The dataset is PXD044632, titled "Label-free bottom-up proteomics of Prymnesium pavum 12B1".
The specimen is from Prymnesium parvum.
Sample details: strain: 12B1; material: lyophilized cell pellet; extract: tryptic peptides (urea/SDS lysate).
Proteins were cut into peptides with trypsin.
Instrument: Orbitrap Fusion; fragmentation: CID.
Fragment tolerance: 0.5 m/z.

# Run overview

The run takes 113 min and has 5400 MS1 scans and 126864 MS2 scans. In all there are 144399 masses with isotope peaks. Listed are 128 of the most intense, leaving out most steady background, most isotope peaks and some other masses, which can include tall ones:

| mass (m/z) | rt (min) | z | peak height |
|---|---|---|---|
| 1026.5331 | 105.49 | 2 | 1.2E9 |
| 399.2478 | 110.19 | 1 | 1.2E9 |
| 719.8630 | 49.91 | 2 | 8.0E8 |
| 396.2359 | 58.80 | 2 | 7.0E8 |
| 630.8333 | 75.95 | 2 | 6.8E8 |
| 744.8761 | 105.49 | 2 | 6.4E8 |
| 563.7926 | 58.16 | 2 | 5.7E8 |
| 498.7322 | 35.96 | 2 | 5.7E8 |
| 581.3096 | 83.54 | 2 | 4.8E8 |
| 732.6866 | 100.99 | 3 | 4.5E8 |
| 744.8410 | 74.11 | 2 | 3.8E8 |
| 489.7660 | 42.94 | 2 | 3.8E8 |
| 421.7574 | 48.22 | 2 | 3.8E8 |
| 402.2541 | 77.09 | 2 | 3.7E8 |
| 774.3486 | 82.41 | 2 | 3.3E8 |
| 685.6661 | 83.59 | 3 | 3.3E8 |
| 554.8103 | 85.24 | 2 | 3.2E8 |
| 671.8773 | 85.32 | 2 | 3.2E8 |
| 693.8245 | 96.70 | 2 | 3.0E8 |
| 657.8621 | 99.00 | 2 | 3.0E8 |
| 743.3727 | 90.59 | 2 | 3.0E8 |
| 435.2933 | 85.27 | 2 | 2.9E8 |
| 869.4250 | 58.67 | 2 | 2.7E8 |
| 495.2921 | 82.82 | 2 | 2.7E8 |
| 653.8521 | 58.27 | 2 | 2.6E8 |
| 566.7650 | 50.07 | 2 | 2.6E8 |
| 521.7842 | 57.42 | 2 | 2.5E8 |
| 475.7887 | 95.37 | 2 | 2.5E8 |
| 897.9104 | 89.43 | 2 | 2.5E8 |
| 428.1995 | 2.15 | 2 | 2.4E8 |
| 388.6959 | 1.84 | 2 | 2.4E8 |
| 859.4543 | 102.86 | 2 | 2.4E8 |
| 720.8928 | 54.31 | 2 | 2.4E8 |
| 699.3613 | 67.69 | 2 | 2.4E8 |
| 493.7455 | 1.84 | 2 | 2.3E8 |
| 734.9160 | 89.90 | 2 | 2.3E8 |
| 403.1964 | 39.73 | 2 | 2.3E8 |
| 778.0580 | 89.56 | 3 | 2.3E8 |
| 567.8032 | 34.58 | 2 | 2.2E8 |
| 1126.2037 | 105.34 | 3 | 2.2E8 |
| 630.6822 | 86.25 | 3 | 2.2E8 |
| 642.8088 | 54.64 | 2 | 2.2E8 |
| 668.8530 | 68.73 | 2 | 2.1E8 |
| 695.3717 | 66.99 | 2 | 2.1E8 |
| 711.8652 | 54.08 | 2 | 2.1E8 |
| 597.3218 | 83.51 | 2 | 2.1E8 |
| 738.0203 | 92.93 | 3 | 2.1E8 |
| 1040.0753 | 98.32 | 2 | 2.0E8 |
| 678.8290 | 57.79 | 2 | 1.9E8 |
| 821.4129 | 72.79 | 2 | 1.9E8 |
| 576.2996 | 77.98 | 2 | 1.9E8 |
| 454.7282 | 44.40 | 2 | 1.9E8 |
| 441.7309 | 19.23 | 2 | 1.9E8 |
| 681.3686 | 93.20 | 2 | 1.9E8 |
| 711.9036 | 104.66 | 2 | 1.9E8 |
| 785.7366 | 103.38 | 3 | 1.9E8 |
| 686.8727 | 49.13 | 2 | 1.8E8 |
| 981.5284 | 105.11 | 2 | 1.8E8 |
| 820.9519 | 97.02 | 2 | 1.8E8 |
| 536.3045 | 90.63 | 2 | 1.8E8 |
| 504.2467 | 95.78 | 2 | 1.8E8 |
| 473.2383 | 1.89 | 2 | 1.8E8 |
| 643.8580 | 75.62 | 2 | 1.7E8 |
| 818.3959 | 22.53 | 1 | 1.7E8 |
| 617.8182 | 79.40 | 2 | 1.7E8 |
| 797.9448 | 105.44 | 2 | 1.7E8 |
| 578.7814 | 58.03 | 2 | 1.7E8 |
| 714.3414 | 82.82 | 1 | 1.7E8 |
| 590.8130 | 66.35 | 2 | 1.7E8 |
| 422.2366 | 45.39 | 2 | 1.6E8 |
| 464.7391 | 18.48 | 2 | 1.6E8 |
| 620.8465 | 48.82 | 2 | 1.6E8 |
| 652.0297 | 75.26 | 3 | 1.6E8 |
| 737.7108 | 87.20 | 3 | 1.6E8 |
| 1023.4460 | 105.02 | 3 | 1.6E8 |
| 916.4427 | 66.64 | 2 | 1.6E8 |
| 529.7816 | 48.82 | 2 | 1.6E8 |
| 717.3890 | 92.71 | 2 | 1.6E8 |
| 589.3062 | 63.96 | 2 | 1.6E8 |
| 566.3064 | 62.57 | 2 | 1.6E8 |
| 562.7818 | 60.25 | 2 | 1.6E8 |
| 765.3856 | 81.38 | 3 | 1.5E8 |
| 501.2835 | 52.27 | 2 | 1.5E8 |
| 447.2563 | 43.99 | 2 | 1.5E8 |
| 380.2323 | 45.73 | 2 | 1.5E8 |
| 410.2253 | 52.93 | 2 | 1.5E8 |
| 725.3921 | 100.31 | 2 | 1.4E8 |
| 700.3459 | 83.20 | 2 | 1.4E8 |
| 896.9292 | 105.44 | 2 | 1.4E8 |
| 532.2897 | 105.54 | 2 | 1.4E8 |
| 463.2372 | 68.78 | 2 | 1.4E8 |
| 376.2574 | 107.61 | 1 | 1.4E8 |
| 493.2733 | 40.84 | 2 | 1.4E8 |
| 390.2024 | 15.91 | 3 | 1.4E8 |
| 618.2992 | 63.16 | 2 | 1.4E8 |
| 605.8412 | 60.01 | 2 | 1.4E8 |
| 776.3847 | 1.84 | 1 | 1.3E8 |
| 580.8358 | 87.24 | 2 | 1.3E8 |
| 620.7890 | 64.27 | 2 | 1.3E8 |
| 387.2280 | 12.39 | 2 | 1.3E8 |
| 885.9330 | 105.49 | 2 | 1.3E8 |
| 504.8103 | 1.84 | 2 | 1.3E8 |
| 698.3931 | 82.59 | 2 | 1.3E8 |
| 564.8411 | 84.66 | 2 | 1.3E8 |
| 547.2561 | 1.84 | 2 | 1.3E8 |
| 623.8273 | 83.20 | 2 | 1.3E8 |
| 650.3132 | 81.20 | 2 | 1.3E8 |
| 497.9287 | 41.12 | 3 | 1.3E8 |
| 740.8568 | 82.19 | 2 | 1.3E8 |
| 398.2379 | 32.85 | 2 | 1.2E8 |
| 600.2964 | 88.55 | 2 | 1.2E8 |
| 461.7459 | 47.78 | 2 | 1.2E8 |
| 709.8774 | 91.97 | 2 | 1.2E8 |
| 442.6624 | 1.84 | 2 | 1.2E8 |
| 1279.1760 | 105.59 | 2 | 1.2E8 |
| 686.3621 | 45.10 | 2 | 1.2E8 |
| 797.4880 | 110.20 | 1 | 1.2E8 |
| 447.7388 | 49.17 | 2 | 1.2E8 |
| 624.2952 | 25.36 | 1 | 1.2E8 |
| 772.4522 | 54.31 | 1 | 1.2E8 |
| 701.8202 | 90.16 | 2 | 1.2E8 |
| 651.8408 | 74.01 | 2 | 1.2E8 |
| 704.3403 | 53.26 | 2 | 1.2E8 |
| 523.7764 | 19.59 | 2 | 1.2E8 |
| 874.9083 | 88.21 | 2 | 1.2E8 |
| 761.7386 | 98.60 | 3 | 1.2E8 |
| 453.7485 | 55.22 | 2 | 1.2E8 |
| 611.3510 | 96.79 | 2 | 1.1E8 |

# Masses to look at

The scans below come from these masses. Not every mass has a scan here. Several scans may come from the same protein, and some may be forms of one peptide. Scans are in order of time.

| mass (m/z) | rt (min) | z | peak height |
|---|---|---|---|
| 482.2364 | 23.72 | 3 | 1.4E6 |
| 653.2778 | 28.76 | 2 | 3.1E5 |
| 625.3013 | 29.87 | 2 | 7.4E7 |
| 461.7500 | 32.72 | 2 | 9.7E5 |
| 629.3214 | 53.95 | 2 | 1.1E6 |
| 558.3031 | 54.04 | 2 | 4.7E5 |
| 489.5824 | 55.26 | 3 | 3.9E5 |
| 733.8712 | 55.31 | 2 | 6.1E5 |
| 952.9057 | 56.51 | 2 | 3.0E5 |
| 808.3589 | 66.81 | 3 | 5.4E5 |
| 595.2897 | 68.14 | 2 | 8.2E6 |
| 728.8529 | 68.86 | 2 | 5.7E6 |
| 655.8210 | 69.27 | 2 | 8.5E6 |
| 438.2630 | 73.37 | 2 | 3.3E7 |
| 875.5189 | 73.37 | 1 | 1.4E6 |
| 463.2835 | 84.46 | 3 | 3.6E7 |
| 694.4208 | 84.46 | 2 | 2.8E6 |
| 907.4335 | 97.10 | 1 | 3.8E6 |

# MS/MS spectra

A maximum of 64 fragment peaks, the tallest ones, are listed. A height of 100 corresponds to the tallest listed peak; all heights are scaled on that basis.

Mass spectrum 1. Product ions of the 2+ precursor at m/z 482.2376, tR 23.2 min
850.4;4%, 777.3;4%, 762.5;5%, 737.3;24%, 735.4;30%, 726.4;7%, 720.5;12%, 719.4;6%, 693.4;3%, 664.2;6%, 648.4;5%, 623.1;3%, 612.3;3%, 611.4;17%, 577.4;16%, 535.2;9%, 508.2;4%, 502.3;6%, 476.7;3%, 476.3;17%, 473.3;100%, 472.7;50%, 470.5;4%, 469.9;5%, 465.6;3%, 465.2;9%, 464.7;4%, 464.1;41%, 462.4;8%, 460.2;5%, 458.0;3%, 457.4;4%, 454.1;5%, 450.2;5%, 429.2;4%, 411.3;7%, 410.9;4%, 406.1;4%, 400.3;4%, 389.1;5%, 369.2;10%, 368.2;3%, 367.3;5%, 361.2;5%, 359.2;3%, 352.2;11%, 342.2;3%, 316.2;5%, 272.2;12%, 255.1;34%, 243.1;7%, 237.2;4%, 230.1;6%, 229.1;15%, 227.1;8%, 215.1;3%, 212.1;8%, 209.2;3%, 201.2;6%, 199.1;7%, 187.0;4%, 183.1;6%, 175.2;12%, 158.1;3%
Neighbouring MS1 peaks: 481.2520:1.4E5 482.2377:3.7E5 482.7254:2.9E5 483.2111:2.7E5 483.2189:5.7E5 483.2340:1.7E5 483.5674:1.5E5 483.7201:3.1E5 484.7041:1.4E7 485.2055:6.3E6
Assigned peaks: 175.2 is y1 +R | 361.2 is y3 +SV | 462.4 is y4 +T | 577.4 is y5 +D | 648.4 is y6 +A | 735.4 is y7 +S | 850.4 is y8 +D | 229.1 is b2 +LD | 316.2 is b3 +S | 502.3 is b5 +AD | 369.2 is b4-H2O | 201.2 is a2 | 473.3 is precursor-H2O^2+
Leading candidate: LDSADTSVR [0.99]

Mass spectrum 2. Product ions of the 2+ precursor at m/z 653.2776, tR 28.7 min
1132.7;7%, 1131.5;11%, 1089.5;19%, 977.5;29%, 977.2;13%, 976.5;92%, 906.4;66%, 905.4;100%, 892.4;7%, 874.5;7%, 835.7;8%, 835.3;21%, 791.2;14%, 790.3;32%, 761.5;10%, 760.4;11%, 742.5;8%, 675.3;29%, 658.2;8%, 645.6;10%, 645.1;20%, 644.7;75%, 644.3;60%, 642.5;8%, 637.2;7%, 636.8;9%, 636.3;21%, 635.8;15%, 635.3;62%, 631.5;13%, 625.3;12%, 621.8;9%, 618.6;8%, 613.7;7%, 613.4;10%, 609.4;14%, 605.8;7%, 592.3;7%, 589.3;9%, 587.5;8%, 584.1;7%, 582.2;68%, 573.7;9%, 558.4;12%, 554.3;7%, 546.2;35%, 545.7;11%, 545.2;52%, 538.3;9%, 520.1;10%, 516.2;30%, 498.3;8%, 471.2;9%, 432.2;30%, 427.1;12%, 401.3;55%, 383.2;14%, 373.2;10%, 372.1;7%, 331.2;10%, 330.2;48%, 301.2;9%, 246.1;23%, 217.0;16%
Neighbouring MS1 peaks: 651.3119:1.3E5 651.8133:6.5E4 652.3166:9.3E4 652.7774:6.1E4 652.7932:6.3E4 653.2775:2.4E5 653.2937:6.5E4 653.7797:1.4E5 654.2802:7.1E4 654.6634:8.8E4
Assigned peaks: 246.1 is y2 +AR | 432.2 is y4 +GE | 675.3 is y6 +EN | 790.3 is y7 +D | 905.4 is y8 +D | 976.5 is y9 +A | 1089.5 is y10 +L | 545.2 is y10^2+ | 217.0 is b2 +TD | 330.2 is b3 +L | 401.3 is b4 +A | 516.2 is b5 +D | 760.4 is b7 +DE | 874.5 is b8 +N | 1131.5 is b11 +GEA | 658.2 is y6-NH3 | 383.2 is b4-H2O | 498.3 is b5-H2O | 373.2 is a4 | 644.7 is precursor-H2O^2+ | 791.2 is y7 isotope | 906.4 is y8 isotope | 1132.7 is b11 isotope
Leading candidate: TDLADDENGEAR [0.99]

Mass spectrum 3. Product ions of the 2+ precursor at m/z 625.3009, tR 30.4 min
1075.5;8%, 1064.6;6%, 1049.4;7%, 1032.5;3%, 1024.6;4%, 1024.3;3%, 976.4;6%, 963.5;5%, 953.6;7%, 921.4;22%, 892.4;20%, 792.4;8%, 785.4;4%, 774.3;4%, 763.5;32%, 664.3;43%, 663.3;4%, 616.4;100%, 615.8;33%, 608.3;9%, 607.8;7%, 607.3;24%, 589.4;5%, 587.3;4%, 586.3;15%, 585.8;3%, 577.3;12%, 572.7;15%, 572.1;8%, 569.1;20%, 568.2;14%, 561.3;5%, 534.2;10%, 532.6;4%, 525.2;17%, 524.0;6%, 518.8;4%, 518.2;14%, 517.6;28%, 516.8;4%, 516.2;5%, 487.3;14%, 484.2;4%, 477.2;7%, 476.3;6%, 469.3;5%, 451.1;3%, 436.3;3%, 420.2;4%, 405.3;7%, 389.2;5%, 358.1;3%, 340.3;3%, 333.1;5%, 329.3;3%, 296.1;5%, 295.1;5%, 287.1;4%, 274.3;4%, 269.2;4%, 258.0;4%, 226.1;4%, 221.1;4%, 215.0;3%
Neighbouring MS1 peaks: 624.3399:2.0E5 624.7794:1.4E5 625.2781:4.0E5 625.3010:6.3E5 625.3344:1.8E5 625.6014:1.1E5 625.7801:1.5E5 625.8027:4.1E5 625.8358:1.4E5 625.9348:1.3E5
Assigned peaks: no assignments
Leading candidate: unassigned

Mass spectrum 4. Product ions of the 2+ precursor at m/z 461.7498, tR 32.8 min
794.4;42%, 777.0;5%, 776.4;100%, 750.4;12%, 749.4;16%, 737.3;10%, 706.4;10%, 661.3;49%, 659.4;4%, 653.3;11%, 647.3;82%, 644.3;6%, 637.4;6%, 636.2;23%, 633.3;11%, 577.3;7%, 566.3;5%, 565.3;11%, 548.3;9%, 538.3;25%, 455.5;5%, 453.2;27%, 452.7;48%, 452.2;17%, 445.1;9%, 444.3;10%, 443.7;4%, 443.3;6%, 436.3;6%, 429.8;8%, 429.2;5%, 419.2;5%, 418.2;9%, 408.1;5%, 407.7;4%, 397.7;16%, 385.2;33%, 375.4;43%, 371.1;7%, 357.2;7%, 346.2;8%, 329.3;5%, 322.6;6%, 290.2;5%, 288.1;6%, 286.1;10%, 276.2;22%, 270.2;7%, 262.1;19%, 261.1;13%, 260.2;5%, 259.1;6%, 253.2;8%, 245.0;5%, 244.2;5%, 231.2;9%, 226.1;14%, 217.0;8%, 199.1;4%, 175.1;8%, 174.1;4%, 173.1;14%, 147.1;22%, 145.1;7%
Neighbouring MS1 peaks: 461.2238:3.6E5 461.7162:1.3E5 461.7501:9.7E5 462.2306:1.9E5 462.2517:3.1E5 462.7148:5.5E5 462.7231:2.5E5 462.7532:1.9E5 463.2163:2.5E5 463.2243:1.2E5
Assigned peaks: 147.1 is y1 +K | 262.1 is y2 +D | 375.4 is y3 +L | 538.3 is y4 +Y | 653.3 is y5 +D | 270.2 is b2 +IR | 385.2 is b3 +D | 548.3 is b4 +Y | 661.3 is b5 +L | 776.4 is b6 +D | 244.2 is y2-H2O | 253.2 is b2-NH3 | 644.3 is b5-NH3 | 633.3 is a5 | 452.7 is precursor-H2O^2+
Leading candidate: IRDYLDK [0.90]

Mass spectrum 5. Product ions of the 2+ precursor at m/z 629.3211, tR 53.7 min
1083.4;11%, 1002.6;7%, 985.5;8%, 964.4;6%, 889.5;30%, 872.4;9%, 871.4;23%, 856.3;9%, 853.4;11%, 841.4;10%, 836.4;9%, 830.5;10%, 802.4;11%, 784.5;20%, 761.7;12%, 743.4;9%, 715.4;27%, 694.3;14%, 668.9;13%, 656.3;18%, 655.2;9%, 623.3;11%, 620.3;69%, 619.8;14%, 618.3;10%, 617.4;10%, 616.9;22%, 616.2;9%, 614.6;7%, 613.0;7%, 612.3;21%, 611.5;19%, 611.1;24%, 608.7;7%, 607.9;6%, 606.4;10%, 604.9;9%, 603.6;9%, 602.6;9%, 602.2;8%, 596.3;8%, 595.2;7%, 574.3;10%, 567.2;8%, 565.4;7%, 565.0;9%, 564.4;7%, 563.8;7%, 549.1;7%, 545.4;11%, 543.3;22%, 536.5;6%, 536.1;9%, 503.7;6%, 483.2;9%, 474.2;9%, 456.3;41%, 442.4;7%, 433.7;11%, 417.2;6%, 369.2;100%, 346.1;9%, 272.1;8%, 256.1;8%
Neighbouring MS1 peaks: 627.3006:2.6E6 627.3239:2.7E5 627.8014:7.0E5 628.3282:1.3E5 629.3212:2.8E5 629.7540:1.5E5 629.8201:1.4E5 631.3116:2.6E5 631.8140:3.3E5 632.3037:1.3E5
Assigned peaks: 369.2 is y3 +PPR | 456.3 is y4 +S | 543.3 is y5 +S | 656.3 is y6 +L | 784.5 is y7 +Q | 474.2 is b5 | 602.2 is b6 +Q | 715.4 is b7 +L | 802.4 is b8 +S | 889.5 is b9 +S | 1083.4 is b11 +PP | 871.4 is b9-H2O | 272.1 is y2 or b3-H2O | 620.3 is precursor-H2O^2+
Leading candidate: SDSALQLSSPPR [0.99]

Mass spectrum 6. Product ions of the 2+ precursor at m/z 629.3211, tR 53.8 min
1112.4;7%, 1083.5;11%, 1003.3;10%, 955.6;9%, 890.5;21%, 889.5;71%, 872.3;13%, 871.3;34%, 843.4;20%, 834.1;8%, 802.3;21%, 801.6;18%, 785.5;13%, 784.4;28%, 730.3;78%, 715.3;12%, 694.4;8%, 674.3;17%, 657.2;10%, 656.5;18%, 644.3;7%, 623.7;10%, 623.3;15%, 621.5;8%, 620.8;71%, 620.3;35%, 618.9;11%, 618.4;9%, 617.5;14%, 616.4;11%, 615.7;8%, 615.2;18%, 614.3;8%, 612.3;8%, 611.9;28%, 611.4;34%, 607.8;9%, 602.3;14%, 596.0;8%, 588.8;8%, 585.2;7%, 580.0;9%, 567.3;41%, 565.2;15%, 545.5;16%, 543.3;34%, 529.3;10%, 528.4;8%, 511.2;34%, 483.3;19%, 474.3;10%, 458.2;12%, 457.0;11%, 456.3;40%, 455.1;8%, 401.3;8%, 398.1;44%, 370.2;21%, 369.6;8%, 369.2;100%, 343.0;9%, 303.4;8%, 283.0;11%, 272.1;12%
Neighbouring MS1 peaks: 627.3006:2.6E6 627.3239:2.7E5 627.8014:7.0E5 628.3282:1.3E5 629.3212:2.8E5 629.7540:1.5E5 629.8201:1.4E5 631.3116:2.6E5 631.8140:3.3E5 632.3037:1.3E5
The same precursor as scan 5 and at about the same time. The peaks in common include that scan's b7, b8, b9, b11, y3, y4, y5 and y6.
Assigned peaks: 272.1 is y2 +PR | 369.2 is y3 +P | 456.3 is y4 +S | 543.3 is y5 +S | 656.5 is y6 +L | 528.4 is y10^2+ | 474.3 is b5 | 602.3 is b6 +Q | 715.3 is b7 +L | 802.3 is b8 +S | 889.5 is b9 +S | 1083.5 is b11 +PP | 585.2 is b6-NH3 | 784.4 is y7 or b8-H2O | 620.3 is precursor-H2O^2+ | 890.5 is b9 isotope
Leading candidate: SDSALQLSSPPR [0.99]

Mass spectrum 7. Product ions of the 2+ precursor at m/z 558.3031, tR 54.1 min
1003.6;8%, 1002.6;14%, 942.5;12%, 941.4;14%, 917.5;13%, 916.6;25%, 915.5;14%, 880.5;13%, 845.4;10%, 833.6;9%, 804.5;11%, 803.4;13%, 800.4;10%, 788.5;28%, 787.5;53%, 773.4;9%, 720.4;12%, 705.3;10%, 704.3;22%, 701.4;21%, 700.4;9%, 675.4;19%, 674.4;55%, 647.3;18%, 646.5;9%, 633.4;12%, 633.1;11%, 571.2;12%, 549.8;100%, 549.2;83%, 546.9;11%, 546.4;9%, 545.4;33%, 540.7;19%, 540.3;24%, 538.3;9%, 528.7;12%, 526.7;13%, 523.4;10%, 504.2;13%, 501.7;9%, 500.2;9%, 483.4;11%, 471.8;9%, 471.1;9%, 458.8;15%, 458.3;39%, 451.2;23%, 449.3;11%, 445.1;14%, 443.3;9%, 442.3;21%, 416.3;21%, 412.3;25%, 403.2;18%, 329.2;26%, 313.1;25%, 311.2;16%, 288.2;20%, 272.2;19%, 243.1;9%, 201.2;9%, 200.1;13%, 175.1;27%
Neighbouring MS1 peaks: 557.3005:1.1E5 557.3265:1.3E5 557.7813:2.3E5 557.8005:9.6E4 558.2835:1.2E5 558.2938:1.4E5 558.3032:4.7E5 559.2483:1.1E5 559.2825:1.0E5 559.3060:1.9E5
Assigned peaks: 175.1 is y1 +R | 288.2 is y2 +L | 416.3 is y3 +Q | 545.4 is y4 +E | 674.4 is y5 +E | 787.5 is y6 +L | 915.5 is y7 +Q | 458.3 is y7^2+ | 1002.6 is y8 +S | 501.7 is y8^2+ | 201.2 is b2 +IS | 329.2 is b3 +Q | 442.3 is b4 +L | 700.4 is b6 +EE | 941.4 is b8 +QL | 311.2 is b3-H2O | 549.2 is precursor-H2O^2+ | 546.4 is y4 isotope | 675.4 is y5 isotope | 788.5 is y6 isotope | 1003.6 is y8 isotope
Leading candidate: ISQLEEQLR [0.99]

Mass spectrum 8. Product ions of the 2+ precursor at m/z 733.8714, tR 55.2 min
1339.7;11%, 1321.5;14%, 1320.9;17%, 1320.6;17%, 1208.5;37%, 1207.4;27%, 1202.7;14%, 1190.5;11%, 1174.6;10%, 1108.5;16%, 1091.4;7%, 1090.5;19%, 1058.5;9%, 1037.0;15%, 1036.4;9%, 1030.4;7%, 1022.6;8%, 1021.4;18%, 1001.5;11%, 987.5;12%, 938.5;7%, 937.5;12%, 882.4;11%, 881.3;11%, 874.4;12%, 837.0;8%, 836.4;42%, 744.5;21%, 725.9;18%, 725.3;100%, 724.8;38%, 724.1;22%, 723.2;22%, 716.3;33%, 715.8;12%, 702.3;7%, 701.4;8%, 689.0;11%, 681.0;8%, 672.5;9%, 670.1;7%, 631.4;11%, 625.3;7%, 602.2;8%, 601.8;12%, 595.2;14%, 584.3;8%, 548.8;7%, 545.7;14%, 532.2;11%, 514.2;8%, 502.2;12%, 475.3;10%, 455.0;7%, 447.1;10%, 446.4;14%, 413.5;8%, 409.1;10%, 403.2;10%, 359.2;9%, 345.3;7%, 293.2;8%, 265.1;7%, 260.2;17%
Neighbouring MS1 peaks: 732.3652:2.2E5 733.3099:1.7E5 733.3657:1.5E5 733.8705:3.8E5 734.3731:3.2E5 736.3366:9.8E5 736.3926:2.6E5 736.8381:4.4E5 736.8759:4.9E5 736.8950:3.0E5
Assigned peaks: 260.2 is y2 +LK | 359.2 is y3 +V | 446.4 is y4 +S | 631.4 is y6 +GQ | 744.5 is y7 +L | 1036.4 is y9 +YE | 723.2 is b5 | 836.4 is b6 +L | 1021.4 is b8 +GQ | 1108.5 is b9 +S | 1207.4 is b10 +V | 1320.6 is b11 +L | 1090.5 is b9-H2O | 1190.5 is b10-NH3 | 403.2 is a3 | 725.3 is precursor-H2O^2+ | 1022.6 is b8 isotope
Leading candidate: RC[Carbamidomethyl]NYELGQSVLK [0.99]

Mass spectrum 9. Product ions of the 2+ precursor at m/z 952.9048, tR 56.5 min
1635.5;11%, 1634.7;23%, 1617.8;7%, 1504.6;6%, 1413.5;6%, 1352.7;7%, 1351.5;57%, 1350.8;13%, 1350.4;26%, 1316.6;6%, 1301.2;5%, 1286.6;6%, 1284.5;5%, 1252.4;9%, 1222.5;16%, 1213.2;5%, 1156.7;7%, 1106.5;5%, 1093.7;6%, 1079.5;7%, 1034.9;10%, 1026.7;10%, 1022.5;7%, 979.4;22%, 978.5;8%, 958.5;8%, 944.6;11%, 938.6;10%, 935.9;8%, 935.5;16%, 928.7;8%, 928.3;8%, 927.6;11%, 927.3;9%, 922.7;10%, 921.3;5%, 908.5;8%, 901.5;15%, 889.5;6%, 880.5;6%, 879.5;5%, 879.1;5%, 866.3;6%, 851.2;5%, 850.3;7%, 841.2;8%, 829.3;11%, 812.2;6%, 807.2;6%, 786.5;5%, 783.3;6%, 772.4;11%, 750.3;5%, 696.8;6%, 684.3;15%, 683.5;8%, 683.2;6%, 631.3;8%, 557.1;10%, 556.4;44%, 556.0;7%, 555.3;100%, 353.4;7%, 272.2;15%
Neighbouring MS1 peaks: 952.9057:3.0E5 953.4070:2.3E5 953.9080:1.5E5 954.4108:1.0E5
Assigned peaks: 272.2 is y2 +PR | 555.3 is y5 +PGE | 683.5 is y6 +Q | 927.6 is y8 +DE | 1026.7 is y9 +V | 1284.5 is y11 +EE | 1413.5 is y12 +E | 750.3 is b7 | 879.5 is b8 +E | 978.5 is b9 +V | 1093.7 is b10 +D | 1222.5 is b11 +E | 1350.4 is b12 +Q | 1504.6 is b14 +PG
Leading candidate: GYAAEEEEVDEQPGEPR [0.99]

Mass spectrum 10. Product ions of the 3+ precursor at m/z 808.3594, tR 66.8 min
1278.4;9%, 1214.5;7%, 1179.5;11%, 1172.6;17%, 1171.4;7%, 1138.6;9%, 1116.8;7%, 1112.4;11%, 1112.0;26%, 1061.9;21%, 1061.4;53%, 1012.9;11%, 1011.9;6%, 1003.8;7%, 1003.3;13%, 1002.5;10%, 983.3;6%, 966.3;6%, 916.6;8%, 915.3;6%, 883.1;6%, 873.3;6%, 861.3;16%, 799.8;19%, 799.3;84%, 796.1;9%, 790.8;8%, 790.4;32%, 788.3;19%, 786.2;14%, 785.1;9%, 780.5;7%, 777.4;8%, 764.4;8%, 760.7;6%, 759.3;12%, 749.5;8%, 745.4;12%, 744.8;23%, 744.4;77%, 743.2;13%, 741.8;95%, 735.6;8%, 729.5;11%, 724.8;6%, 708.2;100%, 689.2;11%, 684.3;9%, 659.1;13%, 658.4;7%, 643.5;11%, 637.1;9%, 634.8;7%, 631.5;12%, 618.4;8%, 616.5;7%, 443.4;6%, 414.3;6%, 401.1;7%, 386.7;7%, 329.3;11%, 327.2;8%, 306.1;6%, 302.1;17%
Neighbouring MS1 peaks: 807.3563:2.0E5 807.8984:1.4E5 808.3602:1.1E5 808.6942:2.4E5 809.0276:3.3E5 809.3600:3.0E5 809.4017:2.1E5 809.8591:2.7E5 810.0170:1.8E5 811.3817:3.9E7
Assigned peaks: 329.3 is y3 +GPR | 689.2 is y7 | 788.3 is y16^2+ | 861.3 is y17^2+ +F | 1012.9 is y20^2+ +TSD | 1061.4 is y21^2+ +P | 708.2 is y21^3+ | 1112.0 is y22^2+ +T | 741.8 is y22^3+ | 302.1 is b3 +SIT | 658.4 is y13-H2O^2+ | 684.3 is b7-H2O
Leading candidate: SITPTSDFPSGASAHYDSSADGPR [0.90]

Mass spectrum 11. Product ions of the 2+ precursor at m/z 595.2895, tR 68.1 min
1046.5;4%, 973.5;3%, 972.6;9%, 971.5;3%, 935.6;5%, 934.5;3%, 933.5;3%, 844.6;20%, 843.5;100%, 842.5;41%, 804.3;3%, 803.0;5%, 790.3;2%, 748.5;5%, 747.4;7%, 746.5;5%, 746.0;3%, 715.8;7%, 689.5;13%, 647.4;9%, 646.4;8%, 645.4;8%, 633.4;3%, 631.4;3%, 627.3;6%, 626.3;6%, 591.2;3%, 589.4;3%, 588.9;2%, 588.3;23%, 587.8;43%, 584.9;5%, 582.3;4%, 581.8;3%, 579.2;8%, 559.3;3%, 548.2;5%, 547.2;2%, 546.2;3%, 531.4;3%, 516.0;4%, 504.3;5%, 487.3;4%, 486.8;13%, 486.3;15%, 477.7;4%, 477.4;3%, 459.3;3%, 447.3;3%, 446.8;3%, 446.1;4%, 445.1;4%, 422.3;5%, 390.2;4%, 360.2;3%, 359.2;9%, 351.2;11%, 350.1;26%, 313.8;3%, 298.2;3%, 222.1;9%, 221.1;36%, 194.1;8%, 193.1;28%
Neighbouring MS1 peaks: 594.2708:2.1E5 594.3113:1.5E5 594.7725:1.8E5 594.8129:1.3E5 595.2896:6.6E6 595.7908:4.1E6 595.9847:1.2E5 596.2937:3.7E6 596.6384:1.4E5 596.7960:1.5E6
Assigned peaks: 588.3 is y5 | 689.5 is y6 +T | 746.5 is y7 +G | 359.2 is a4
Leading candidate: VASEGGTIENGR [0.60]

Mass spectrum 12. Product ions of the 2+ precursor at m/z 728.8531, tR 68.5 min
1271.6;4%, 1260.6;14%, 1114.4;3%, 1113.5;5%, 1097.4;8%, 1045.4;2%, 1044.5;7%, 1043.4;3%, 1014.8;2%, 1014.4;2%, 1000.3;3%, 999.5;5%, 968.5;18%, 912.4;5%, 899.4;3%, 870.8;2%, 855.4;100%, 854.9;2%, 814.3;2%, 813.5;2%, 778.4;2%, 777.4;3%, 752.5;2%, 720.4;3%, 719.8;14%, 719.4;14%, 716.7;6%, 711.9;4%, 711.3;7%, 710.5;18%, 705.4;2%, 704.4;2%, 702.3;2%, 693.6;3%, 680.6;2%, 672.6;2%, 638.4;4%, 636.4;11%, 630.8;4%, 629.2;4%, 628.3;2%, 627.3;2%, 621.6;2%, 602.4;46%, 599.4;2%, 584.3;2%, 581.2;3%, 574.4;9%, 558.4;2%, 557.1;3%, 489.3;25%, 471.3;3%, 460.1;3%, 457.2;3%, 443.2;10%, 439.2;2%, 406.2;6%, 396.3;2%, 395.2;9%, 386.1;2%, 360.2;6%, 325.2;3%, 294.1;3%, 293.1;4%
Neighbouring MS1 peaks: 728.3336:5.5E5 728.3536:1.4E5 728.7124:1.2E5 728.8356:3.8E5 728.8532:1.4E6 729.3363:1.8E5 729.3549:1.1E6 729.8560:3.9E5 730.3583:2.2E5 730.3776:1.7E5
Assigned peaks: 386.1 is y4 | 443.2 is y5 +G | 558.4 is y6 +D | 629.2 is y7 +A | 855.4 is y9 +PE | 968.5 is y10 +L | 1097.4 is y11 +E | 1260.6 is y12 +Y | 360.2 is b3 +PVY | 489.3 is b4 +E | 602.4 is b5 +L | 899.4 is b8 +PEA | 1014.4 is b9 +D | 471.3 is b4-H2O | 584.3 is b5-H2O | 574.4 is a5 | 719.8 is precursor-H2O^2+
Leading candidate: PVYELPEADGGGPR [0.99]

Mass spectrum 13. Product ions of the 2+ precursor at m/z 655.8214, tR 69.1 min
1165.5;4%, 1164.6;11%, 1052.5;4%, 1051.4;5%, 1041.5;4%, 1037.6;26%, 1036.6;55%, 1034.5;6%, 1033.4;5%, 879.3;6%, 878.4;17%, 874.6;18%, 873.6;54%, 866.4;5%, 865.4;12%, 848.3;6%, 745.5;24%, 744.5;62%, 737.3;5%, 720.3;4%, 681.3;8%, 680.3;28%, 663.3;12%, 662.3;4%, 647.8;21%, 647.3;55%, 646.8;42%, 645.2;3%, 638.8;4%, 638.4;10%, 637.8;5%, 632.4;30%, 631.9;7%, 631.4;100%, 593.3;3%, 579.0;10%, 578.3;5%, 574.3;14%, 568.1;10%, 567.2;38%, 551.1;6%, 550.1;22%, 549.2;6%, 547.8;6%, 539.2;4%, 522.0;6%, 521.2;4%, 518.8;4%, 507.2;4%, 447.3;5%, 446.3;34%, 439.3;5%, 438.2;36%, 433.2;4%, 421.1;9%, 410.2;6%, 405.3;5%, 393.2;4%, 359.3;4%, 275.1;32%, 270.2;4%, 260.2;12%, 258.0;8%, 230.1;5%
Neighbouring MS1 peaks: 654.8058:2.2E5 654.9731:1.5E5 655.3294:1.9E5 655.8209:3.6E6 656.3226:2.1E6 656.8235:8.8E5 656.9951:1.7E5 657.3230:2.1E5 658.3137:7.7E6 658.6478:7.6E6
Relative to scan 8, this peptide measures about 156.10 Da lighter. Shared peaks include scan 8's y2, y3, y4, y6, y7 and y9. Moved by the same mass: scan 8's b5 to 567.2 (b4 here), b6 to 680.3 (b5 here), b8 to 865.4 (b7 here), b10 to 1051.4 (b9 here), b11 to 1164.6 (b10 here).
Assigned peaks: 260.2 is y2 +LK | 359.3 is y3 +V | 446.3 is y4 +S | 574.3 is y5 +Q | 631.4 is y6 +G | 744.5 is y7 +L | 873.6 is y8 +E | 1036.6 is y9 +Y | 518.8 is y9^2+ | 275.1 is b2 +C[Carbamidomethyl]N | 438.2 is b3 +Y | 567.2 is b4 +E | 680.3 is b5 +L | 737.3 is b6 +G | 865.4 is b7 +Q | 1051.4 is b9 +SV | 1164.6 is b10 +L | 258.0 is b2-NH3 | 421.1 is b3-NH3 | 549.2 is b4-H2O | 550.1 is b4-NH3 | 662.3 is b5-H2O | 663.3 is b5-NH3 | 720.3 is b6-NH3 | 848.3 is b7-NH3 | 1033.4 is b9-H2O | 1034.5 is b9-NH3 | 410.2 is a3 | 539.2 is a4 | 647.3 is precursor-H2O^2+ | 439.3 is b3 isotope | 447.3 is y4 isotope | 551.1 is b4-NH3 isotope | 568.1 is b4 isotope | 681.3 is b5 isotope | 745.5 is y7 isotope | 866.4 is b7 isotope | 874.6 is y8 isotope | 1037.6 is y9 isotope | 1052.5 is b9 isotope | 1165.5 is b10 isotope
Leading candidate: C[Carbamidomethyl]NYELGQSVLK [0.99]

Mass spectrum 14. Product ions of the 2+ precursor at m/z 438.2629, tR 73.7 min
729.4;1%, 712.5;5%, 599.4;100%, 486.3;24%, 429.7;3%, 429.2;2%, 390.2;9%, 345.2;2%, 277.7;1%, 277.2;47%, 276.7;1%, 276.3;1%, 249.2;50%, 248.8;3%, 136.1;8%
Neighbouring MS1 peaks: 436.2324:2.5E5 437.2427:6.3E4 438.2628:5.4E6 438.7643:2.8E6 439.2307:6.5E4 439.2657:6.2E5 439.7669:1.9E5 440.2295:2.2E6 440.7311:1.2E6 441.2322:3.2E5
Assigned peaks: 276.3 is y2 +EK | 486.3 is y4 +PI | 599.4 is y5 +L | 712.5 is y6 +L | 277.2 is b2 +YL | 390.2 is b3 +L | 729.4 is b6 +PIE | 249.2 is a2
Leading candidate: YLLPIEK [0.99]

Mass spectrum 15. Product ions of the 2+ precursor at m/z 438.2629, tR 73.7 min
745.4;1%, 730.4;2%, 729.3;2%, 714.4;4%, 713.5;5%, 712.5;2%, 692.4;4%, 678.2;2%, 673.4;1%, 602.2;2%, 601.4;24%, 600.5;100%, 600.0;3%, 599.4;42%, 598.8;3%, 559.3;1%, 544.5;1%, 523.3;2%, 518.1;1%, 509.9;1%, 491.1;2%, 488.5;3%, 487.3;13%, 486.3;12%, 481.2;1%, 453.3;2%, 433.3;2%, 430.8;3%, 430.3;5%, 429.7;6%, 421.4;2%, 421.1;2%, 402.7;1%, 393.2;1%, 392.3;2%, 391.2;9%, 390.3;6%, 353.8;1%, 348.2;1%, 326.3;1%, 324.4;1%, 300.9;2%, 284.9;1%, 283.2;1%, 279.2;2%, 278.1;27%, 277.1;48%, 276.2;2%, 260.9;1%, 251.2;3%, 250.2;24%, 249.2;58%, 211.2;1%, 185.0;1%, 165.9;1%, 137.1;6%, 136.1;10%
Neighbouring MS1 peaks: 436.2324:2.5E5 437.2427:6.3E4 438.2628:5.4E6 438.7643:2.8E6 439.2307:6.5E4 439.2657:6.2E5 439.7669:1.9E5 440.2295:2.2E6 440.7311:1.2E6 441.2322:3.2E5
Same precursor as scan 14 and at about the same time. Recurring here: that scan's b2, b3, y2, y4 and y5.
Assigned peaks: 276.2 is y2 +EK | 486.3 is y4 +PI | 599.4 is y5 +L | 277.1 is b2 +YL | 390.3 is b3 +L | 487.3 is b4 +P | 600.5 is b5 +I | 249.2 is a2 | 488.5 is b4 isotope | 601.4 is b5 isotope
Leading candidate: YLLPIEK [0.99]

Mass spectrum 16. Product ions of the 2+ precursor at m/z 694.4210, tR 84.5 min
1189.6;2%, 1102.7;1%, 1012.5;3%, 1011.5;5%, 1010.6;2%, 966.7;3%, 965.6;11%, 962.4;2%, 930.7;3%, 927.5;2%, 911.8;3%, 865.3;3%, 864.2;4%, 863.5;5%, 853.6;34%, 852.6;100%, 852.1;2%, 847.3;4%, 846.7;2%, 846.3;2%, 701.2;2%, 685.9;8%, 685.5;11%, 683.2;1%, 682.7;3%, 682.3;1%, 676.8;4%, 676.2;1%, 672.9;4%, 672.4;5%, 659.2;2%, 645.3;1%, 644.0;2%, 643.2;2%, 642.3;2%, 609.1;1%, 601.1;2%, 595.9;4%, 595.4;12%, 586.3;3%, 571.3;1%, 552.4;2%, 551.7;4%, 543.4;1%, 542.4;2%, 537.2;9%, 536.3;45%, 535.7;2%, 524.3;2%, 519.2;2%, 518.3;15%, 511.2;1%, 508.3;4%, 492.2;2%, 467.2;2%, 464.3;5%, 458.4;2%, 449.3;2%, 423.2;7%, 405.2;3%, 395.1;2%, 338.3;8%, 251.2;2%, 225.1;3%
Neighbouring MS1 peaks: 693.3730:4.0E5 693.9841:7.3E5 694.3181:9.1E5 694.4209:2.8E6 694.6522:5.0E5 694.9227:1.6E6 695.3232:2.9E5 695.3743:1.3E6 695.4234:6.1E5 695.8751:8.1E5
Assigned peaks: 852.6 is y8 | 965.6 is y9 +I | 595.4 is y11^2+ +SH | 644.0 is y12^2+ +P | 423.2 is b4 | 536.3 is b5 +I | 930.7 is b9 | 405.2 is b4-H2O | 518.3 is b5-H2O | 508.3 is a5 | 685.5 is precursor-H2O^2+ | 519.2 is b5-H2O isotope | 537.2 is b5 isotope | 853.6 is y8 isotope | 966.7 is y9 isotope
Leading candidate: TPSHIPIALGIIR [0.99]

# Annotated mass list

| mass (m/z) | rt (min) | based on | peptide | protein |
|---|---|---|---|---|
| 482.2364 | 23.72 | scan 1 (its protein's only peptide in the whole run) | LDSADTSVR | Armadillo repeat-containing protein 8 (A0AB34J859) (rests on one peptide) |
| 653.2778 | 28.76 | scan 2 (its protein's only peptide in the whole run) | TDLADDENGEAR | Folate-Biopterin Transporter (FBT) Family (A0AB34JM83) (rests on one peptide) |
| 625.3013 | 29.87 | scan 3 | unknown | - |
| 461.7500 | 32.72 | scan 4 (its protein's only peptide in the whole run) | IRDYLDK | SHOCT domain-containing protein (A0AB34J078) (rests on one peptide) |
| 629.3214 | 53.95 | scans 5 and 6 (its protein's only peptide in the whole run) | SDSALQLSSPPR | PPC domain-containing protein (A0AB34JMU4) (rests on one peptide) |
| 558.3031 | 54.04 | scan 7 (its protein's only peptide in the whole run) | ISQLEEQLR | NadR/Ttd14 AAA domain-containing protein (A0AB34IZD2) (rests on one peptide) |
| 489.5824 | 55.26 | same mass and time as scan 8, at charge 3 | RC[Carbamidomethyl]NYELGQSVLK | Phospholipid scramblase (A0AB34JD23) |
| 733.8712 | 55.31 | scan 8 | RC[Carbamidomethyl]NYELGQSVLK | Phospholipid scramblase (A0AB34JD23) |
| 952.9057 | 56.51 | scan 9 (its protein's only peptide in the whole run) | GYAAEEEEVDEQPGEPR | RRM domain-containing protein (A0AB34ILE6) (rests on one peptide) |
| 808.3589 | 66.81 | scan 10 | SITPTSDFPSGASAHYDSSADGPR | Ribosomal protein S18 (A0AB34JRE0) |
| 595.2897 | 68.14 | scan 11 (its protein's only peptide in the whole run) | VASEGGTIENGR (uncertain) | PPM-type phosphatase domain-containing protein (A0AB34K8N1), if the peptide is right (rests on one peptide) |
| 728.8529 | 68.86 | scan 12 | PVYELPEADGGGPR | Phospholipid scramblase (A0AB34JD23) |
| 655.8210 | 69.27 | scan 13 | C[Carbamidomethyl]NYELGQSVLK | Phospholipid scramblase (A0AB34JD23) |
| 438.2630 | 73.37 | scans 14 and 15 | YLLPIEK | Phospholipid scramblase (A0AB34JD23) |
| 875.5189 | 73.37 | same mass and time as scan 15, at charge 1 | YLLPIEK | Phospholipid scramblase (A0AB34JD23) |
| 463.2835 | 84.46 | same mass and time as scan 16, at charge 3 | TPSHIPIALGIIR | Phospholipid scramblase (A0AB34JD23) |
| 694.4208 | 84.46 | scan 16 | TPSHIPIALGIIR | Phospholipid scramblase (A0AB34JD23) |
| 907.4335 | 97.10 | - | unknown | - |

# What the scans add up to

- Scans 8, 12, 13, 14, 15 and 16: 5 peptides of Phospholipid scramblase (AB1Y20_003080, A0AB34JD23). These scans cover residues 48-54, 62-73 and 99-125 of its 273 residues.